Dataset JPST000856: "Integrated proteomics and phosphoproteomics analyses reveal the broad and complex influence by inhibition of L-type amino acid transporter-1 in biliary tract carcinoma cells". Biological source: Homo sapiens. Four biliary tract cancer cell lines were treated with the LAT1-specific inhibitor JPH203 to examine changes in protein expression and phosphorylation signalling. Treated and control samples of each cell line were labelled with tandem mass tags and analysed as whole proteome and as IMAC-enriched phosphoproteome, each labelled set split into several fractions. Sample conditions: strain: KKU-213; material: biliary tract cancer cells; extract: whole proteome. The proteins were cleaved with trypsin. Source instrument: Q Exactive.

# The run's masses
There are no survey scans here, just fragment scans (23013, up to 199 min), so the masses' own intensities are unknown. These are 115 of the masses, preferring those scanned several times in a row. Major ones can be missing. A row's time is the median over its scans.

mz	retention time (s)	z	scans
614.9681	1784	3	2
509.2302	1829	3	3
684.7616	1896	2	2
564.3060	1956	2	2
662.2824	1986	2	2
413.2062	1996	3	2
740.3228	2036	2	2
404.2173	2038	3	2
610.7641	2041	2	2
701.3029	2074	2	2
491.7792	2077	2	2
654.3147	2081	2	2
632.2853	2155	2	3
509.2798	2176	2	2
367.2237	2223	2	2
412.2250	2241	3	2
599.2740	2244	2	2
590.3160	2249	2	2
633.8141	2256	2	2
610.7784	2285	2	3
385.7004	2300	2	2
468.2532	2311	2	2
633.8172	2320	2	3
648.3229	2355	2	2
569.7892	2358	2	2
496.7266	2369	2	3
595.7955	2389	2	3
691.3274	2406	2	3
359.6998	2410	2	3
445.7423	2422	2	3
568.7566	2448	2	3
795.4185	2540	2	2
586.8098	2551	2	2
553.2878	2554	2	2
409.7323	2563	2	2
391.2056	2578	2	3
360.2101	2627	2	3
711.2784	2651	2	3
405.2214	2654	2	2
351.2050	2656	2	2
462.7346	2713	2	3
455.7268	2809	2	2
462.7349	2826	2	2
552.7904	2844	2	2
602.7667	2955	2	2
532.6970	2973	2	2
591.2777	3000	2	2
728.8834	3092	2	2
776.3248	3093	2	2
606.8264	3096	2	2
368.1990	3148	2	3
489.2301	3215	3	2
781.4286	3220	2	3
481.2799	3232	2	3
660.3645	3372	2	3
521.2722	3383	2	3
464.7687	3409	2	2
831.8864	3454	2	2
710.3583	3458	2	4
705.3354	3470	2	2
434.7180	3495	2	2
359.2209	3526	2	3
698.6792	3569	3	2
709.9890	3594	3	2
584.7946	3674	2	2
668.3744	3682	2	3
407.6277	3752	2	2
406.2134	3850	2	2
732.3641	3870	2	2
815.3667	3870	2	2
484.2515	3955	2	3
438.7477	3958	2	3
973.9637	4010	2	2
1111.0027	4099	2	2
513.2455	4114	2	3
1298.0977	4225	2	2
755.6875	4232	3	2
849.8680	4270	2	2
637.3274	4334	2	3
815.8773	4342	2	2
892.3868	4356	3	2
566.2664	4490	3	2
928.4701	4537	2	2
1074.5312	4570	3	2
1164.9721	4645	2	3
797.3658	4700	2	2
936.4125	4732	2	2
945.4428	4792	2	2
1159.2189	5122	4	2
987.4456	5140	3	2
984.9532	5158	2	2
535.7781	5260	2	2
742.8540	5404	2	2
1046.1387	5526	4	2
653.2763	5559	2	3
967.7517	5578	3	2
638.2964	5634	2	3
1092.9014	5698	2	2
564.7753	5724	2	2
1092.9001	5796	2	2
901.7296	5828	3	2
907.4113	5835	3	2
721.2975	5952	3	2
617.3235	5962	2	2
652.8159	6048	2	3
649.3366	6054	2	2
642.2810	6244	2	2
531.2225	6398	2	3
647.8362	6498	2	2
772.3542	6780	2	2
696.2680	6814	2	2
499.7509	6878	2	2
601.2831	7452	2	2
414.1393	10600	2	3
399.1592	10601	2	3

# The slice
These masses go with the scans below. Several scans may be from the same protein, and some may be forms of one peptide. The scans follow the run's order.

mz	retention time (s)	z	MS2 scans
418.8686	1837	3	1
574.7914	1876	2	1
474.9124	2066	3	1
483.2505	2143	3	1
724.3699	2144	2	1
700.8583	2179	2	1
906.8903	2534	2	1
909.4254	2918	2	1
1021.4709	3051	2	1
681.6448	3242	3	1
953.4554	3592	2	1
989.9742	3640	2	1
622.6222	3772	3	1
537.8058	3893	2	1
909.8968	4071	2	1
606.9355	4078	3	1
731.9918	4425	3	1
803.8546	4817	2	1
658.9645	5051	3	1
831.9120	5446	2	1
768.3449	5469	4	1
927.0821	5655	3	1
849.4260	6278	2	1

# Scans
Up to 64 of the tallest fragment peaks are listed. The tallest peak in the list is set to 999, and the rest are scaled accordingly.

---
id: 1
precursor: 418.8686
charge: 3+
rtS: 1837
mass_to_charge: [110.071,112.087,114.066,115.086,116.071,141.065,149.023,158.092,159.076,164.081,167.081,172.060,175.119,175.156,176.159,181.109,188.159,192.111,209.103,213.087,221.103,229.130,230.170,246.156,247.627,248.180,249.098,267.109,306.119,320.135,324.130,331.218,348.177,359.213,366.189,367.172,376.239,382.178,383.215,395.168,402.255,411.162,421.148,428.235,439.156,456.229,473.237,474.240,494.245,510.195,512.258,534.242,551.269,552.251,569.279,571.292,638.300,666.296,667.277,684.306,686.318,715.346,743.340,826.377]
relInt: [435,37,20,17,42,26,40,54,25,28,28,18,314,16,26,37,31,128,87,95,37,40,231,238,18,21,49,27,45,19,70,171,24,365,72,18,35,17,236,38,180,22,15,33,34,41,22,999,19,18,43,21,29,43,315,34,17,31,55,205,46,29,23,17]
Fragment ions: [(175.119, "y1"), (246.156, "y2"), (383.215, "y3"), (192.111, "y3^2"), (512.258, "y4"), (569.279, "y5"), (684.306, "y6"), (359.213, "b1"), (474.240, "b2"), (571.292, "b3"), (686.318, "b4"), (743.340, "b5"), (158.092, "y1-17"), (229.130, "y2-17"), (366.189, "y3-17"), (494.245, "y4-18"), (247.627, "y4-18^2"), (551.269, "y5-18"), (552.251, "y5-17"), (666.296, "y6-18"), (667.277, "y6-17"), (382.178, "y7-18^2"), (456.229, "b2-18"), (331.218, "a1"), (715.346, "a5"), (181.109, "int HA-28"), (209.103, "int HA"), (213.087, "int DP"), (249.098, "int EH-18"), (267.109, "int EH"), (306.119, "int GEH-18"), (324.130, "int GEH"), (395.168, "int GEHA"), (439.156, "int DGEH"), (110.071, "immonium H"), (112.087, "immonium R-17"), (230.170, "tag ion")]
Candidate: (tmt)-EDPDGEHAR
Conf.: confident

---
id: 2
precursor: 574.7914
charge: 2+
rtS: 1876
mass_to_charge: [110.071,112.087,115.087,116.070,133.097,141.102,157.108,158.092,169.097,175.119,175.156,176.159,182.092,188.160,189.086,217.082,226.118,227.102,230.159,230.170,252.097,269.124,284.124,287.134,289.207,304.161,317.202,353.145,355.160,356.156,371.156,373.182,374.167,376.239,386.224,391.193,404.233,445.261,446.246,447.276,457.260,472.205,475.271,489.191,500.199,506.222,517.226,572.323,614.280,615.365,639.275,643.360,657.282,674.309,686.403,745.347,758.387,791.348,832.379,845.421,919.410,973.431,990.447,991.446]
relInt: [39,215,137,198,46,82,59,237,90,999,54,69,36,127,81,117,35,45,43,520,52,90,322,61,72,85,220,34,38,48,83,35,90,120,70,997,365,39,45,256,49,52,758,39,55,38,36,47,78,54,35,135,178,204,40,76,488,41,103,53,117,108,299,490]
Fragment ions: [(175.119, "y1"), (304.161, "y2"), (391.193, "y3"), (506.222, "y4"), (674.309, "y6"), (745.347, "y7"), (832.379, "y8"), (317.202, "b1"), (404.233, "b2"), (475.271, "b3"), (572.323, "b4"), (643.360, "b5"), (758.387, "b6"), (845.421, "b7"), (157.108, "y1-18"), (158.092, "y1-17"), (287.134, "y2-17"), (373.182, "y3-18"), (374.167, "y3-17"), (489.191, "y4-17"), (657.282, "y6-17"), (386.224, "b2-18"), (457.260, "b3-18"), (289.207, "a1"), (376.239, "a2"), (447.276, "a3"), (615.365, "a5"), (141.102, "int AP-28"), (169.097, "int AP"), (189.086, "int SE-28"), (217.082, "int SE"), (284.124, "int PAD"), (355.160, "int APAD"), (371.156, "int PADS"), (500.199, "int PADSE"), (112.087, "immonium R-17"), (230.170, "tag ion")]
Candidate: (tmt)-SSAPADSER
Conf.: confident

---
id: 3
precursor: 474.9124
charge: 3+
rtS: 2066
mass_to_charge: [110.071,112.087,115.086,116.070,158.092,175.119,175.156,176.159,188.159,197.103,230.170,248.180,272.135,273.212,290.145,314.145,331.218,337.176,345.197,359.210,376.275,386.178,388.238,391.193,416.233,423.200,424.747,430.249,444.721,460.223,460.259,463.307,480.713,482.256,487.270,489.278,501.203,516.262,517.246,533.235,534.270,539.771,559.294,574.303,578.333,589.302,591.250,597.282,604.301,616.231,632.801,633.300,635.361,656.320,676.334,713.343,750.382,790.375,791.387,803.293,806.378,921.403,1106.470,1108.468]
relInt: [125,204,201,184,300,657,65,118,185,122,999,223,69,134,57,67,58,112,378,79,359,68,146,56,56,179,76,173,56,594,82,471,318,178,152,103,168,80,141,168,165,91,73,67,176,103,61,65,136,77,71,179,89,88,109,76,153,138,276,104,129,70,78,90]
Fragment ions: [(376.275, "y1"), (463.307, "y2"), (578.333, "y3"), (750.382, "y5"), (482.256, "y7^2"), (539.771, "y8^2"), (345.197, "b1"), (460.223, "b2"), (517.246, "b3"), (337.176, "b4^2"), (423.200, "b6^2"), (480.713, "b7^2"), (676.334, "y4-17"), (656.320, "b4-17"), (713.343, "b5-17"), (386.178, "int DGRG"), (112.087, "immonium R-17"), (230.170, "tag ion")]
Candidate: (tmt)-DDGRGDDSK(tmt)
Conf.: confident

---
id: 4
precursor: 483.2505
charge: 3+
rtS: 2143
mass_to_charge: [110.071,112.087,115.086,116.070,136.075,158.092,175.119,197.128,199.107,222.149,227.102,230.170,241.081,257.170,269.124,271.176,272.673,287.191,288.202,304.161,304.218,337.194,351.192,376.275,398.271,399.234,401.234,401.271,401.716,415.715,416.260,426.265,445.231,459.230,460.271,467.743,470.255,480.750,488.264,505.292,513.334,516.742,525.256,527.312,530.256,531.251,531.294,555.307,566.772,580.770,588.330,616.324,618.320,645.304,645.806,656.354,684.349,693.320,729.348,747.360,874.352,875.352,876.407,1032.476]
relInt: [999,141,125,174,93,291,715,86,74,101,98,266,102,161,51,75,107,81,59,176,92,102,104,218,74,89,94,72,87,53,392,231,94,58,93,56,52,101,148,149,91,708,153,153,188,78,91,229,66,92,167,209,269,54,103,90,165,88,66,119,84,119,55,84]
Fragment ions: [(175.119, "y1"), (288.202, "y2"), (416.260, "y3"), (618.320, "y5"), (747.360, "y6"), (876.407, "y7"), (287.191, "b1"), (222.149, "b2^2"), (351.192, "b4^2"), (415.715, "b5^2"), (459.230, "b6^2"), (1032.476, "b7"), (516.742, "b7^2"), (580.770, "b8^2"), (158.092, "y1-17"), (271.176, "y2-17"), (399.234, "y3-17"), (729.348, "y6-18"), (426.265, "b2-17"), (555.307, "b3-17"), (684.349, "b4-17"), (112.087, "immonium R-17"), (230.170, "tag ion")]
Candidate: (tmt)-GREEESDQIR
Conf.: confident
Further peaks fit a co-eluting peptide: (tmt)-GGGSQHYPEER, charge 3, m/z 482.57; its peaks: y2 304.161, b3 401.234, b4 488.264, y4 530.256, b5 616.324, y5 693.320

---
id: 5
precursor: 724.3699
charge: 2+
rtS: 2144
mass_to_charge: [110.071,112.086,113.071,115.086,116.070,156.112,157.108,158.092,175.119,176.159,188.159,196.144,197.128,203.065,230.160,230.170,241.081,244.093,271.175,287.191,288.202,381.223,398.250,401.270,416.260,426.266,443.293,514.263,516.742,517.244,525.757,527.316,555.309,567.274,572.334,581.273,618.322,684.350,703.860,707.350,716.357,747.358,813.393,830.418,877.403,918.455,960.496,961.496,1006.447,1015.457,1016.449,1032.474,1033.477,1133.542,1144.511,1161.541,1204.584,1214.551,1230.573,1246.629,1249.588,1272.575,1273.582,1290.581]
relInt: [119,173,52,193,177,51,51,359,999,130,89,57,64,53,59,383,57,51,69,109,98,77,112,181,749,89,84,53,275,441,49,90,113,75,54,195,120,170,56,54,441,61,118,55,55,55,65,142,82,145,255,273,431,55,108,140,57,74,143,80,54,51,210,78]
Same neutral mass as scan 4, in a different charge state and at about the same time. Shared peaks include scan 4's b1, b7, b7^2, y1, y2, y3, y5 and y6.
Fragment ions: [(175.119, "y1"), (288.202, "y2"), (416.260, "y3"), (618.322, "y5"), (747.358, "y6"), (1161.541, "y9"), (581.273, "y9^2"), (287.191, "b1"), (443.293, "b2"), (572.334, "b3"), (830.418, "b5"), (1032.474, "b7"), (516.742, "b7^2"), (157.108, "y1-18"), (158.092, "y1-17"), (271.175, "y2-17"), (398.250, "y3-18"), (514.263, "y4-17"), (1144.511, "y9-17"), (426.266, "b2-17"), (555.309, "b3-17"), (684.350, "b4-17"), (813.393, "b5-17"), (1015.457, "b7-17"), (203.065, "int SD"), (244.093, "int DQ"), (112.086, "immonium R-17"), (230.170, "tag ion")]
Candidate: (tmt)-GREEESDQIR
Conf.: confident

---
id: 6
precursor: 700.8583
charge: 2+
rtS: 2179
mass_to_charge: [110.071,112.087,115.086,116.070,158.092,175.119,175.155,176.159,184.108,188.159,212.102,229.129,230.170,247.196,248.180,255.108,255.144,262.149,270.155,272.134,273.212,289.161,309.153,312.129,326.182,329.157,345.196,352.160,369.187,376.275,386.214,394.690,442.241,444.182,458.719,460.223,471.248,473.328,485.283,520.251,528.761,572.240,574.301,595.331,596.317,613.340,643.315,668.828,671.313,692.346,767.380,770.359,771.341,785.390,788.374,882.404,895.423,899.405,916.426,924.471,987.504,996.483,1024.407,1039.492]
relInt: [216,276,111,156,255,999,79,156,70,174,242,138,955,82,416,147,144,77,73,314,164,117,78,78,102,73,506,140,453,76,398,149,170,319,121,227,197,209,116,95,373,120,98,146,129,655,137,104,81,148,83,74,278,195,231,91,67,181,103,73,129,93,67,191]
Fragment ions: [(175.119, "y1"), (289.161, "y2"), (386.214, "y3"), (485.283, "y4"), (613.340, "y5"), (785.390, "y7"), (471.248, "y8^2"), (528.761, "y9^2"), (345.196, "b1"), (460.223, "b2"), (788.374, "b5"), (394.690, "b5^2"), (916.426, "b6"), (458.719, "b6^2"), (158.092, "y1-17"), (272.134, "y2-17"), (369.187, "y3-17"), (596.317, "y5-17"), (767.380, "y7-18"), (924.471, "y8-17"), (1039.492, "y9-17"), (520.251, "y9-17^2"), (770.359, "b5-18"), (771.341, "b5-17"), (899.405, "b6-17"), (692.346, "parent-17^2"), (184.108, "int PN-28"), (212.102, "int PN"), (329.157, "int DRG"), (444.182, "int DRGD"), (112.087, "immonium R-17"), (230.170, "tag ion")]
Candidate: (tmt)-N(deam)DRGDQVPNR
Conf.: confident

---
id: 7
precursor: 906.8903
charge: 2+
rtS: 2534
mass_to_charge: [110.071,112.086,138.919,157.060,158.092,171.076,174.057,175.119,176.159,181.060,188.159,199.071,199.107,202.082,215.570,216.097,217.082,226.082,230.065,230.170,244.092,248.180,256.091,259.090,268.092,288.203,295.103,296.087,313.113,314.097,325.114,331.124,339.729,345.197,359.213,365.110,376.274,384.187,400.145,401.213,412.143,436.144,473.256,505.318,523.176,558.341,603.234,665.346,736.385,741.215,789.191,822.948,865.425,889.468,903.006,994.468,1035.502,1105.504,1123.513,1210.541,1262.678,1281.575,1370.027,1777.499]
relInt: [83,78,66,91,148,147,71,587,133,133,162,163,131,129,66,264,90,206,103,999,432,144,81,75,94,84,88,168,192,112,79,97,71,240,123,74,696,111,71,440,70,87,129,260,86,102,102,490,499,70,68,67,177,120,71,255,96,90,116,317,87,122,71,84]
Fragment ions: [(376.274, "y1"), (505.318, "y2"), (665.346, "y3"), (736.385, "y4"), (865.425, "y5"), (994.468, "y6"), (1123.513, "y7"), (1210.541, "y8"), (1281.575, "y9"), (244.092, "b2"), (331.124, "b3"), (603.234, "b6"), (1105.504, "y7-18"), (226.082, "b2-18"), (313.113, "b3-18"), (314.097, "b3-17"), (400.145, "b4-18"), (216.097, "a2"), (199.071, "int ES-18"), (202.082, "int SN"), (217.082, "int ES"), (259.090, "int EE"), (230.170, "tag ion")]
Candidate: NESSNASEEEAC(cam)EK(tmt)
Conf.: confident

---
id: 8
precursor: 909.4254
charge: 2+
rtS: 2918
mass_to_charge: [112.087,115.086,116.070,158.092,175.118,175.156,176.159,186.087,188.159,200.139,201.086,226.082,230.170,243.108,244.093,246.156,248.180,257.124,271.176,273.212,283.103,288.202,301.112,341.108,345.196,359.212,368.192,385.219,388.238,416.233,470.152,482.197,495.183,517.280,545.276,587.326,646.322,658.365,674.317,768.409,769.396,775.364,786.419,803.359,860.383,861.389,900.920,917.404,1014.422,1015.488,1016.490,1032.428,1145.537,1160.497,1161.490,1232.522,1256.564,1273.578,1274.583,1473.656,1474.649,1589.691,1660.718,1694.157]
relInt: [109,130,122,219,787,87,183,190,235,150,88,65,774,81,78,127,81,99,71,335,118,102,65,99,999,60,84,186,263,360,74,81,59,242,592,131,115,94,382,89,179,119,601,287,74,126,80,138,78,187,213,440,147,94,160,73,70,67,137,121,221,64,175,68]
Fragment ions: [(175.118, "y1"), (288.202, "y2"), (587.326, "y5"), (658.365, "y6"), (786.419, "y7"), (1015.488, "y10"), (1273.578, "y12"), (1473.656, "y14"), (345.196, "b1"), (416.233, "b2"), (545.276, "b3"), (674.317, "b4"), (803.359, "b5"), (860.383, "b6"), (917.404, "b7"), (1032.428, "b8"), (1160.497, "b9"), (158.092, "y1-17"), (271.176, "y2-17"), (385.219, "y3-17"), (769.396, "y7-17"), (1014.422, "b8-18"), (388.238, "a2"), (517.280, "a3"), (646.322, "a4"), (775.364, "a5"), (900.920, "parent-17^2"), (186.087, "int GQ"), (201.086, "int AE"), (243.108, "int QN"), (244.093, "int DQ"), (257.124, "int QAG"), (301.112, "int GDQ"), (112.087, "immonium R-17"), (230.170, "tag ion"), (1016.490, "y10 isotope")]
Candidate: (tmt)-DAEEEGGDQAGQNIR
Conf.: confident

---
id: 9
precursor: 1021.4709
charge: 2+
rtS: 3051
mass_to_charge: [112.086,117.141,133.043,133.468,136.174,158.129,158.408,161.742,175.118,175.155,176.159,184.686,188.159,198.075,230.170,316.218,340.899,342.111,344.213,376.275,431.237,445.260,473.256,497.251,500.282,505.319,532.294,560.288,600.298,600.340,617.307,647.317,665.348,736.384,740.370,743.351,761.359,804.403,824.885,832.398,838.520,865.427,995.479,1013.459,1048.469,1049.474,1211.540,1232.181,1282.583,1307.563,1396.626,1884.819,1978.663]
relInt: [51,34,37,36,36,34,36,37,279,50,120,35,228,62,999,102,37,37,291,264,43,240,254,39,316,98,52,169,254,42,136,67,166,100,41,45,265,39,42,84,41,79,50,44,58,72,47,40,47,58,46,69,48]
Against scan 7, the neutral mass is about 229.16 Da heavier. The peaks in common include that scan's y1, y2, y3, y4 and y5. Shifted by that mass: scan 7's b2 to 473.256, b3 to 560.288, b6 to 832.398.
Fragment ions: [(376.275, "y1"), (505.319, "y2"), (665.348, "y3"), (736.384, "y4"), (865.427, "y5"), (344.213, "b1"), (473.256, "b2"), (560.288, "b3"), (647.317, "b4"), (761.359, "b5"), (832.398, "b6"), (1048.469, "b8"), (743.351, "b5-18"), (316.218, "a1"), (445.260, "a2"), (532.294, "a3"), (804.403, "a6"), (133.043, "immonium C(cam)"), (230.170, "tag ion"), (1049.474, "b8 isotope")]
Candidate: (tmt)-NESSNASEEEAC(cam)EK(tmt)
Conf.: confident

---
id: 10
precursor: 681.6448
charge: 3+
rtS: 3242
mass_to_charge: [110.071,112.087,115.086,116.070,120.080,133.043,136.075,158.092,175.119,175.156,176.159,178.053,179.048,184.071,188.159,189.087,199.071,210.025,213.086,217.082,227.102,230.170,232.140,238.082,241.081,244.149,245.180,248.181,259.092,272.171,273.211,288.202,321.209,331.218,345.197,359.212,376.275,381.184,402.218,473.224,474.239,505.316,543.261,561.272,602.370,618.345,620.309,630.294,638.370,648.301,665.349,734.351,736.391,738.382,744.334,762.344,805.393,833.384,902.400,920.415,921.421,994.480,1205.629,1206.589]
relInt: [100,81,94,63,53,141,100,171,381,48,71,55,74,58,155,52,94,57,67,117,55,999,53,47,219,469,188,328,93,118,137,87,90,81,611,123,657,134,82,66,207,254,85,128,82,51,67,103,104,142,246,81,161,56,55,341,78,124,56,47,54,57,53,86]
Compared with scan 9, the neutral mass is about 0.99 Da heavier. Recurring here: scan 9's y1, y2, y3 and y4. Shifted by that mass: that scan's b1 to 345.197, b2 to 474.239, b3 to 561.272, b4 to 648.301, b5 to 762.344.
Fragment ions: [(376.275, "y1"), (505.316, "y2"), (665.349, "y3"), (736.391, "y4"), (994.480, "y6"), (345.197, "b1"), (474.239, "b2"), (561.272, "b3"), (648.301, "b4"), (762.344, "b5"), (833.384, "b6"), (920.415, "b7"), (543.261, "b3-18"), (630.294, "b4-18"), (744.334, "b5-18"), (902.400, "b7-18"), (620.309, "a4"), (734.351, "a5"), (805.393, "a6"), (133.043, "immonium C(cam)"), (230.170, "tag ion"), (921.421, "b7 isotope")]
Candidate: (tmt)-N(deam)ESSNASEEEAC(cam)EK(tmt)
Conf.: confident

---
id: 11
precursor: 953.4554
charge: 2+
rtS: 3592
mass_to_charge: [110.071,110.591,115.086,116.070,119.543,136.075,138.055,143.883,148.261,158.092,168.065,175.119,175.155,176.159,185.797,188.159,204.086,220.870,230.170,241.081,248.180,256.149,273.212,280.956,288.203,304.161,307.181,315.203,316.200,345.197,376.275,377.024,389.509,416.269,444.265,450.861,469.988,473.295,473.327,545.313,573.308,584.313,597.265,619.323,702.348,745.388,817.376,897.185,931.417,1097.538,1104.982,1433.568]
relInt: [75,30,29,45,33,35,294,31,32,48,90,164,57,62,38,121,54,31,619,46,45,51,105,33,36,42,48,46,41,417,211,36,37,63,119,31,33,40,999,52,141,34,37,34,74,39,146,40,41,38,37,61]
Fragment ions: [(376.275, "y1"), (473.327, "y2"), (345.197, "b1"), (444.265, "b2"), (573.308, "b3"), (702.348, "b4"), (817.376, "b5"), (931.417, "b6"), (1433.568, "b10"), (416.269, "a2"), (545.313, "a3"), (230.170, "tag ion")]
Candidate: (tmt)-DVEEDNEEEDPK(tmt)
Conf.: confident

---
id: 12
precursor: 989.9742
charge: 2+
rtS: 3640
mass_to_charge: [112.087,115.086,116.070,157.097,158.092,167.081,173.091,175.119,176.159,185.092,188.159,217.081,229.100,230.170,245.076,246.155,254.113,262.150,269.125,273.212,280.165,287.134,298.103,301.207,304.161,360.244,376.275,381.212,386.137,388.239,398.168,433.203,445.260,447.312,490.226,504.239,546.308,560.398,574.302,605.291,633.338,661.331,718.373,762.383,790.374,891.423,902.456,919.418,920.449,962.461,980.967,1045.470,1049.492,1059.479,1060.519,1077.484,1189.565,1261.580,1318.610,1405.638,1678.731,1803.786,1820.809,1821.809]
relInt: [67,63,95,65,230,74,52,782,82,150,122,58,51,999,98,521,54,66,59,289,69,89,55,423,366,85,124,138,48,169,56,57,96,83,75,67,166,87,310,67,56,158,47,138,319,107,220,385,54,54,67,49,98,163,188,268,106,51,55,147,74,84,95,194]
Fragment ions: [(175.119, "y1"), (304.161, "y2"), (433.203, "y3"), (504.239, "y4"), (605.291, "y5"), (718.373, "y6"), (902.456, "y8"), (1060.519, "y10"), (1189.565, "y11"), (1318.610, "y12"), (1405.638, "y13"), (1678.731, "y16"), (301.207, "b1"), (388.239, "b2"), (445.260, "b3"), (574.302, "b4"), (661.331, "b5"), (790.374, "b6"), (919.418, "b7"), (1077.484, "b9"), (1261.580, "b11"), (158.092, "y1-17"), (287.134, "y2-17"), (1059.479, "b9-18"), (273.212, "a1"), (360.244, "a2"), (546.308, "a4"), (633.338, "a5"), (762.383, "a6"), (891.423, "a7"), (1049.492, "a9"), (980.967, "parent-18^2"), (157.097, "int SP-28"), (167.081, "int SP-18"), (173.091, "int TA"), (185.092, "int SP"), (217.081, "int ES"), (112.087, "immonium R-17"), (230.170, "tag ion")]
Candidate: (tmt)-ASGESEEASPSLTAEER
Conf.: confident

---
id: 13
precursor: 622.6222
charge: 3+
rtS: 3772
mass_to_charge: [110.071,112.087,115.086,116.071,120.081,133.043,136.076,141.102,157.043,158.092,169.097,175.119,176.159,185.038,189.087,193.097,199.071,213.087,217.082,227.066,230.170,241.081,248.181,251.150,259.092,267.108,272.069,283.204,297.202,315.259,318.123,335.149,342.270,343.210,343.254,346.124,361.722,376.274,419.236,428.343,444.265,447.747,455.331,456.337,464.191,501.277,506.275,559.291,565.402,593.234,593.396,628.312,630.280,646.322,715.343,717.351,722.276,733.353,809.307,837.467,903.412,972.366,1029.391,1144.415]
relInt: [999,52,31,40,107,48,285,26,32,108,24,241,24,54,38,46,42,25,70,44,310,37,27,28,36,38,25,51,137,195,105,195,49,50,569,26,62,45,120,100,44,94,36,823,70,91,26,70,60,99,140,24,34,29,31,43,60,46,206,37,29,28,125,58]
Fragment ions: [(175.119, "y1"), (335.149, "y2"), (464.191, "y3"), (593.234, "y4"), (722.276, "y5"), (809.307, "y6"), (972.366, "y7"), (1029.391, "y8"), (1144.415, "y9"), (343.254, "b1"), (456.337, "b2"), (593.396, "b3"), (297.202, "b3^2"), (361.722, "b4^2"), (837.467, "b5"), (419.236, "b5^2"), (447.747, "b6^2"), (158.092, "y1-17"), (318.123, "y2-17"), (628.312, "b9-18^2"), (315.259, "a1"), (428.343, "a2"), (565.402, "a3"), (189.087, "int SE-28"), (199.071, "int SE-18"), (217.082, "int SE"), (241.081, "int EE-18"), (251.150, "int IH"), (259.092, "int EE"), (267.108, "int HE"), (346.124, "int SEE"), (110.071, "immonium H"), (112.087, "immonium R-17"), (133.043, "immonium C(cam)"), (136.076, "immonium Y"), (230.170, "tag ion")]
Candidate: (tmt)-IIHEDGYSEEEC(cam)R
Conf.: confident

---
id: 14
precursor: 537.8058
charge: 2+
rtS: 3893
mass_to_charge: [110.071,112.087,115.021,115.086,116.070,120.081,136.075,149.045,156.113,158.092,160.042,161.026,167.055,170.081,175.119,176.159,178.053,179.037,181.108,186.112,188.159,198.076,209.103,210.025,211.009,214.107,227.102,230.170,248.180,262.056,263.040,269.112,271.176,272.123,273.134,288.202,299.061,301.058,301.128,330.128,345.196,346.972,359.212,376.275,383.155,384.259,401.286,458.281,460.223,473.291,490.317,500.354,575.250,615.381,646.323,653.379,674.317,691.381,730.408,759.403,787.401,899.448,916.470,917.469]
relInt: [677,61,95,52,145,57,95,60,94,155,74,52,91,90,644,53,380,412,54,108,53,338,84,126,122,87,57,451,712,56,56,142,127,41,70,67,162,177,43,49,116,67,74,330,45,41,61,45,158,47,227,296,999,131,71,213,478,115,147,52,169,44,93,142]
Fragment ions: [(175.119, "y1"), (288.202, "y2"), (401.286, "y3"), (500.354, "y4"), (615.381, "y5"), (730.408, "y6"), (345.196, "b1"), (460.223, "b2"), (575.250, "b3"), (674.317, "b4"), (787.401, "b5"), (158.092, "y1-17"), (271.176, "y2-17"), (384.259, "y3-17"), (646.323, "a4"), (759.403, "a5"), (330.128, "int DDV"), (112.087, "immonium R-17"), (230.170, "tag ion")]
Candidate: (tmt)-DDDVIIR
Conf.: confident

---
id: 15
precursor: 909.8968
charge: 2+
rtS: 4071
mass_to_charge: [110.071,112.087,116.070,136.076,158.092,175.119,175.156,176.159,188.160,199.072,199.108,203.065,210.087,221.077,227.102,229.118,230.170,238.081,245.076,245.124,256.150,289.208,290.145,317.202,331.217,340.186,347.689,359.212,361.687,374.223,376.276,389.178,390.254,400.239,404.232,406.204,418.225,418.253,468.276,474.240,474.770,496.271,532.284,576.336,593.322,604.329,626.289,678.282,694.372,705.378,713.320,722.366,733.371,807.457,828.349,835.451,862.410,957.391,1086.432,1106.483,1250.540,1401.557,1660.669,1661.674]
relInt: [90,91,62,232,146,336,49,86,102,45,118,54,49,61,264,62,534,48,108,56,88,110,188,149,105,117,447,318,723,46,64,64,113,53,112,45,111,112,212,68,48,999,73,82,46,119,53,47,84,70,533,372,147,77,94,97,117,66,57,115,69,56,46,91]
Fragment ions: [(175.119, "y1"), (406.204, "y4"), (626.289, "y6"), (713.320, "y7"), (828.349, "y8"), (957.391, "y9"), (1086.432, "y10"), (1401.557, "y12"), (317.202, "b1"), (418.253, "b2"), (604.329, "b3"), (733.371, "b4"), (862.410, "b5"), (1106.483, "b7"), (1250.540, "b9"), (158.092, "y1-17"), (245.124, "y2-17"), (389.178, "y4-17"), (400.239, "b2-18"), (289.208, "a1"), (390.254, "a2"), (576.336, "a3"), (705.378, "a4"), (112.087, "immonium R-17"), (136.076, "immonium Y"), (230.170, "tag ion")]
Candidate: (tmt)-STWEEEDSGYGSSR
Conf.: fairly confident

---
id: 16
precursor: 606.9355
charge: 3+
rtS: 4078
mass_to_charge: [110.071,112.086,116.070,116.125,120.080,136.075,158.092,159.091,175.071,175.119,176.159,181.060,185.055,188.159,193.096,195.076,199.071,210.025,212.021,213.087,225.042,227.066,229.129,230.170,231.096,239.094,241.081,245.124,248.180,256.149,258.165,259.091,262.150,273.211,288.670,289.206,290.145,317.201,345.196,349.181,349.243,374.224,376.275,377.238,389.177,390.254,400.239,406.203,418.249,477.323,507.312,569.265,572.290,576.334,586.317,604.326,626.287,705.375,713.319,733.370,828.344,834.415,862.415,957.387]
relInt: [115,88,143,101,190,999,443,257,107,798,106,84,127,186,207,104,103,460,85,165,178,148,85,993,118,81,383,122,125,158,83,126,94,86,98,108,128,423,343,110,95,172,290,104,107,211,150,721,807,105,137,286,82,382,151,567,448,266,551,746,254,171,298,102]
The same neutral mass as scan 15, at another charge and at about the same time. The peaks in common include that scan's b4, b5, y1, y4, y6, y7, y8 and y9.
Fragment ions: [(175.119, "y1"), (262.150, "y2"), (349.181, "y3"), (406.203, "y4"), (569.265, "y5"), (626.287, "y6"), (713.319, "y7"), (828.344, "y8"), (957.387, "y9"), (317.201, "b1"), (418.249, "b2"), (604.326, "b3"), (733.370, "b4"), (862.415, "b5"), (158.092, "y1-17"), (245.124, "y2-17"), (389.177, "y4-17"), (400.239, "b2-18"), (586.317, "b3-18"), (289.206, "a1"), (390.254, "a2"), (576.334, "a3"), (705.375, "a4"), (834.415, "a5"), (175.071, "int SS"), (231.096, "int EE-28"), (241.081, "int EE-18"), (259.091, "int EE"), (112.086, "immonium R-17"), (136.075, "immonium Y"), (159.091, "immonium W"), (230.170, "tag ion")]
Candidate: (tmt)-STWEEEDSGYGSSR
Conf.: confident

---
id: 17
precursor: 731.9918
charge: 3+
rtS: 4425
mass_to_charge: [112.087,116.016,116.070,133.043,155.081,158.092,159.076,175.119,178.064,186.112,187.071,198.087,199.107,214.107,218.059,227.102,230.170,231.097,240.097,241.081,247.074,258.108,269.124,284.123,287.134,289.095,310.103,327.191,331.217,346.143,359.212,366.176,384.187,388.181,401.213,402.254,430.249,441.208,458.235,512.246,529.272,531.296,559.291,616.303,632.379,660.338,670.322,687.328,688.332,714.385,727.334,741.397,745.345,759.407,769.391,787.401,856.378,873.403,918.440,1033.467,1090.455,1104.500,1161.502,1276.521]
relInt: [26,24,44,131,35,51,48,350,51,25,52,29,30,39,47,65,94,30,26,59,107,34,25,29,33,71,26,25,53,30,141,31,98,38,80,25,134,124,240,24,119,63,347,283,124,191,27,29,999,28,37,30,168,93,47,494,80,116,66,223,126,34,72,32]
Fragment ions: [(175.119, "y1"), (401.213, "y3"), (458.235, "y4"), (529.272, "y5"), (616.303, "y6"), (745.345, "y7"), (873.403, "y8"), (1090.455, "y10"), (1161.502, "y11"), (1276.521, "y12"), (359.212, "b1"), (430.249, "b2"), (559.291, "b3"), (688.332, "b4"), (787.401, "b5"), (918.440, "b6"), (1033.467, "b7"), (1104.500, "b8"), (158.092, "y1-17"), (287.134, "y2-17"), (384.187, "y3-17"), (441.208, "y4-17"), (512.246, "y5-17"), (727.334, "y7-18"), (856.378, "y8-17"), (670.322, "b4-18"), (769.391, "b5-18"), (331.217, "a1"), (402.254, "a2"), (531.296, "a3"), (660.338, "a4"), (759.407, "a5"), (155.081, "int GP"), (159.076, "int SA"), (187.071, "int DA"), (199.107, "int PE-28"), (218.059, "int GC(cam)"), (227.102, "int PE"), (240.097, "int QE-18"), (247.074, "int MD"), (258.108, "int QE"), (284.123, "int GPE"), (289.095, "int C(cam)Q"), (346.143, "int VMD"), (112.087, "immonium R-17"), (133.043, "immonium C(cam)"), (230.170, "tag ion")]
Candidate: (tmt)-EAEEVMDAGC(cam)QESAGPER
Conf.: confident

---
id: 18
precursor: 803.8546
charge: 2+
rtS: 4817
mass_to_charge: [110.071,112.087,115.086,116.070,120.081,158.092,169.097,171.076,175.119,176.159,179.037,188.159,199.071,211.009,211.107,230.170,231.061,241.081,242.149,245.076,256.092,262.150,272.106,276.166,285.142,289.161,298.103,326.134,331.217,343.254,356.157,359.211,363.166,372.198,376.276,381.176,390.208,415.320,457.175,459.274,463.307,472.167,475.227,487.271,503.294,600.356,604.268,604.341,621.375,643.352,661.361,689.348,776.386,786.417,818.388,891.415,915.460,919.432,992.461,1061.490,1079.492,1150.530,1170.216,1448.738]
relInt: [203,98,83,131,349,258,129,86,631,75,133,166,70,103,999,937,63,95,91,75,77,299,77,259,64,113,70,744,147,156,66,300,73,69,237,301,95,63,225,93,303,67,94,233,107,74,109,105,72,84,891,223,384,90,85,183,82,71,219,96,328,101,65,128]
Fragment ions: [(175.119, "y1"), (262.150, "y2"), (390.208, "y3"), (503.294, "y4"), (604.341, "y5"), (661.361, "y6"), (776.386, "y7"), (891.415, "y8"), (992.461, "y9"), (158.092, "y1-17"), (372.198, "y3-18"), (643.352, "y6-18"), (1061.490, "y10-98"), (112.087, "immonium R-17"), (230.170, "tag ion")]
Candidate: (tmt)-M(ox)AS(ph)TDDGTLQSR
Conf.: fairly confident

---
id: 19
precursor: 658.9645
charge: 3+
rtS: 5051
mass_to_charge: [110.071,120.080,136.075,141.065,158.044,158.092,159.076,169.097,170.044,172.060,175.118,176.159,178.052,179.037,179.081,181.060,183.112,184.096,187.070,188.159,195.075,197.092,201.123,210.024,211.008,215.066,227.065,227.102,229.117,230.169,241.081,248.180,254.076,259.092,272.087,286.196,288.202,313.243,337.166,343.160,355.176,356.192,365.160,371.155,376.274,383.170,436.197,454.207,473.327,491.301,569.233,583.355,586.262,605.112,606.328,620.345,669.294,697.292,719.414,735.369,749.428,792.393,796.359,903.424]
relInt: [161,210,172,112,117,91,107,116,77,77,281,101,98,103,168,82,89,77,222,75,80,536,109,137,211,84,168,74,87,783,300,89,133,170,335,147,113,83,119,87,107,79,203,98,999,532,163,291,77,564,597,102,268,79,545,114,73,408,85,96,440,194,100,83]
Fragment ions: no assignments
Candidate: unknown

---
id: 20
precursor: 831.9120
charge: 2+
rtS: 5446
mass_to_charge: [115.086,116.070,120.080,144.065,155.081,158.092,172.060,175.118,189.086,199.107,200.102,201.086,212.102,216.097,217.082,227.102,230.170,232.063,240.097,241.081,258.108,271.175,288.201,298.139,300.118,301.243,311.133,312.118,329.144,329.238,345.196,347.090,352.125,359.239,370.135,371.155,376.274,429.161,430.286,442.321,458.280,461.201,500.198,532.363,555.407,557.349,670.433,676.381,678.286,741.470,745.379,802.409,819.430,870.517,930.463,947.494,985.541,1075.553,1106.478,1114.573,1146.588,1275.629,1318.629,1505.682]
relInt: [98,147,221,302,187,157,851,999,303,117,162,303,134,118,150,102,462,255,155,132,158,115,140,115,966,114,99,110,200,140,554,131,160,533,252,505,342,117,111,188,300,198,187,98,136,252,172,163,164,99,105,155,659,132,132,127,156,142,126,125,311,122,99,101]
Fragment ions: [(175.118, "y1"), (678.286, "y5"), (1106.478, "y9"), (1318.629, "y11"), (345.196, "b1"), (458.280, "b2"), (557.349, "b3"), (670.433, "b4"), (741.470, "b5"), (870.517, "b6"), (985.541, "b7"), (1114.573, "b8"), (158.092, "y1-17"), (430.286, "a2"), (230.170, "tag ion")]
Candidate: (tmt)-DLVLAEDEEMNR
Conf.: confident

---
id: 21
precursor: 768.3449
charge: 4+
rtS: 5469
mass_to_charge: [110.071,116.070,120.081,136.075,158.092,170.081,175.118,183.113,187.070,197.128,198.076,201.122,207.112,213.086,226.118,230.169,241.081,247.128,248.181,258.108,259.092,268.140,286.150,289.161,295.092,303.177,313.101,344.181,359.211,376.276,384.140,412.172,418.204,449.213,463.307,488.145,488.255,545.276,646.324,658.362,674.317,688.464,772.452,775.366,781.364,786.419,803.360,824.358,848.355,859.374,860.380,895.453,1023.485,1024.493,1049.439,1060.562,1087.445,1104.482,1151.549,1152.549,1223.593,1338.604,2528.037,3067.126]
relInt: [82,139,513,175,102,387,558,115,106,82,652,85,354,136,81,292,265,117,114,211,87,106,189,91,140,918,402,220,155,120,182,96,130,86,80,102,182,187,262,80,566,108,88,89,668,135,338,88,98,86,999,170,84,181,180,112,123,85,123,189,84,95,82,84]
Fragment ions: [(175.118, "y1"), (303.177, "y2"), (418.204, "y3"), (848.355, "y6"), (824.358, "y12^2"), (1049.439, "y16^2"), (359.211, "b1"), (488.255, "b2"), (545.276, "b3"), (674.317, "b4"), (803.360, "b5"), (860.380, "b6"), (158.092, "y1-17"), (286.150, "y2-17"), (1087.445, "y8-17"), (646.324, "a4"), (775.366, "a5"), (183.113, "int IS-18"), (187.070, "int EG"), (201.122, "int IS"), (241.081, "int EE-18"), (259.092, "int EE"), (120.081, "immonium F"), (230.169, "tag ion")]
Candidate: (tmt)-EEGEEGISFDTEEERQQWEDDQR
Conf.: fairly confident

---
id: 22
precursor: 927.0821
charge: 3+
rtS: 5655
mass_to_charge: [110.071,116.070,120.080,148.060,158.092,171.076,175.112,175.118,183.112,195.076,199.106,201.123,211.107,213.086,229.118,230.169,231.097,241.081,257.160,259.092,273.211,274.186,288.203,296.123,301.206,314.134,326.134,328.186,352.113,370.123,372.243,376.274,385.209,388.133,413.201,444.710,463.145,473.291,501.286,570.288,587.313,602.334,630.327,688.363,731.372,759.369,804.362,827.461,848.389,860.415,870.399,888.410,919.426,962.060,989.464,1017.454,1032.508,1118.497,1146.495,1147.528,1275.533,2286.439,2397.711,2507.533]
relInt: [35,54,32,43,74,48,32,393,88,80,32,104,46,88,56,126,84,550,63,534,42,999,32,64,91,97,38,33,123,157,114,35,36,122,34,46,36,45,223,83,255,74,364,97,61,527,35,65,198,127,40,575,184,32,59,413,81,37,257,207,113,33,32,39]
Fragment ions: [(175.118, "y1"), (274.186, "y2"), (587.313, "y5"), (688.363, "y6"), (848.389, "y7"), (919.426, "y8"), (1032.508, "y9"), (1147.528, "y10"), (301.206, "b1"), (372.243, "b2"), (501.286, "b3"), (630.327, "b4"), (759.369, "b5"), (888.410, "b6"), (1017.454, "b7"), (1146.495, "b8"), (1275.533, "b9"), (158.092, "y1-17"), (257.160, "y2-17"), (570.288, "y5-17"), (870.399, "b6-18"), (273.211, "a1"), (473.291, "a3"), (602.334, "a4"), (731.372, "a5"), (860.415, "a6"), (989.464, "a7"), (1118.497, "a8"), (199.106, "int TP"), (201.123, "int EV-28"), (211.107, "int EV-18"), (229.118, "int EV"), (231.097, "int EE-28"), (241.081, "int EE-18"), (259.092, "int EE"), (296.123, "int PTD-18"), (314.134, "int PTD"), (328.186, "int VDL"), (370.123, "int EEE-18"), (388.133, "int EEE"), (413.201, "int PTDV"), (230.169, "tag ion")]
Candidate: (tmt)-AAEEEEEEEEEVDLAC(cam)TPTDVR
Conf.: confident

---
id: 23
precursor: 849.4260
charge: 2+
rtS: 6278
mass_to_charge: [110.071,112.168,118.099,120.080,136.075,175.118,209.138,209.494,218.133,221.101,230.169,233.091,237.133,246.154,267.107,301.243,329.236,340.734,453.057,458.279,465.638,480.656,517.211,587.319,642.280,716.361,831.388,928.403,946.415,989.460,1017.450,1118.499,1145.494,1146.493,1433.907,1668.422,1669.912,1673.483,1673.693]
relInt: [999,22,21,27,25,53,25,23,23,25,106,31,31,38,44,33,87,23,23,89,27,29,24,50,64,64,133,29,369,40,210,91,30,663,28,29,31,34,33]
Fragment ions: [(329.236, "b1"), (458.279, "b2"), (587.319, "b3"), (716.361, "b4"), (831.388, "b5"), (946.415, "b6"), (1017.450, "b7"), (1146.493, "b8"), (642.280, "b9^2"), (928.403, "b6-18"), (301.243, "a1"), (989.460, "a7"), (1118.499, "a8"), (209.138, "int HV-28"), (237.133, "int HV"), (267.107, "int EH"), (110.071, "immonium H"), (230.169, "tag ion")]
Candidate: (tmt)-VEEEDDAEHVLAL
Conf.: confident

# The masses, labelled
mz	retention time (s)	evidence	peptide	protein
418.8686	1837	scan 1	(tmt)-EDPDGEHAR	HNRNPM
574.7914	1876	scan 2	(tmt)-SSAPADSER	GPATCH8
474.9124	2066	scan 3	(tmt)-DDGRGDDSK(tmt)	GPATCH8
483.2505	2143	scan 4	(tmt)-GREEESDQIR	DHX38
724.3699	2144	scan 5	(tmt)-GREEESDQIR	DHX38
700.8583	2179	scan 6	(tmt)-N(deam)DRGDQVPNR	CCAR1
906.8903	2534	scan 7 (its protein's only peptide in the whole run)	NESSNASEEEAC(cam)EK(tmt)	RANBP3 (rests on one peptide)
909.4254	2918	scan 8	(tmt)-DAEEEGGDQAGQNIR	DHX38
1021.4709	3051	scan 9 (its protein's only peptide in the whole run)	(tmt)-NESSNASEEEAC(cam)EK(tmt)	RANBP3 (rests on one peptide)
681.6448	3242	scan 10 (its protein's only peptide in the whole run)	(tmt)-N(deam)ESSNASEEEAC(cam)EK(tmt)	RANBP3 (rests on one peptide)
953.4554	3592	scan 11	(tmt)-DVEEDNEEEDPK(tmt)	L3MBTL3
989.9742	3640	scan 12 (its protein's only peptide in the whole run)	(tmt)-ASGESEEASPSLTAEER	KDM6A (rests on one peptide)
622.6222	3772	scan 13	(tmt)-IIHEDGYSEEEC(cam)R	GNAI2
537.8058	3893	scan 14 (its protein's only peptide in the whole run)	(tmt)-DDDVIIR	ADAM17 (rests on one peptide)
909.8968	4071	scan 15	(tmt)-STWEEEDSGYGSSR	DHX38
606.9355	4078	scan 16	(tmt)-STWEEEDSGYGSSR	DHX38
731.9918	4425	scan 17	(tmt)-EAEEVMDAGC(cam)QESAGPER	POP1
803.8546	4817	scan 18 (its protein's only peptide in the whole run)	(tmt)-M(ox)AS(ph)TDDGTLQSR	RANBP3 (rests on one peptide)
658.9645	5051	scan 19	unknown	-
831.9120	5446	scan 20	(tmt)-DLVLAEDEEMNR	GNAI2 (or a close relative)
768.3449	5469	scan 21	(tmt)-EEGEEGISFDTEEERQQWEDDQR	DHX38
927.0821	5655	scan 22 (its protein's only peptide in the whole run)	(tmt)-AAEEEEEEEEEVDLAC(cam)TPTDVR	CCND1 (rests on one peptide)
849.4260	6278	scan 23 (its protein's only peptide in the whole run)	(tmt)-VEEEDDAEHVLAL	NPM3 (rests on one peptide)

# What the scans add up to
- Scans 2 and 3: 2 peptides of G patch domain-containing protein 8 (GPATCH8, Q9UKJ3). These scans cover residues 721-729 and 1051-1059 of its 1502 residues.
- Scans 4, 5, 8, 15, 16 and 21: 4 peptides of Pre-mRNA-splicing factor ATP-dependent RNA helicase PRP16 (DHX38, Q92620). These scans cover residues 91-105, 213-226, 298-320 and 989-998 of its 1227 residues.
- Scans 7, 9, 10 and 18: 2 peptides of Ran-binding protein 3 (RANBP3, Q9H6Z4). These scans cover residues 238-251 and 431-442 of its 567 residues.
- Scans 13 and 20: 2 peptides of Guanine nucleotide-binding protein G(i) subunit alpha-2 (GNAI2, P04899). These scans cover residues 55-67 and 232-243 of its 355 residues. 1 of the peptides could also come from a close relative.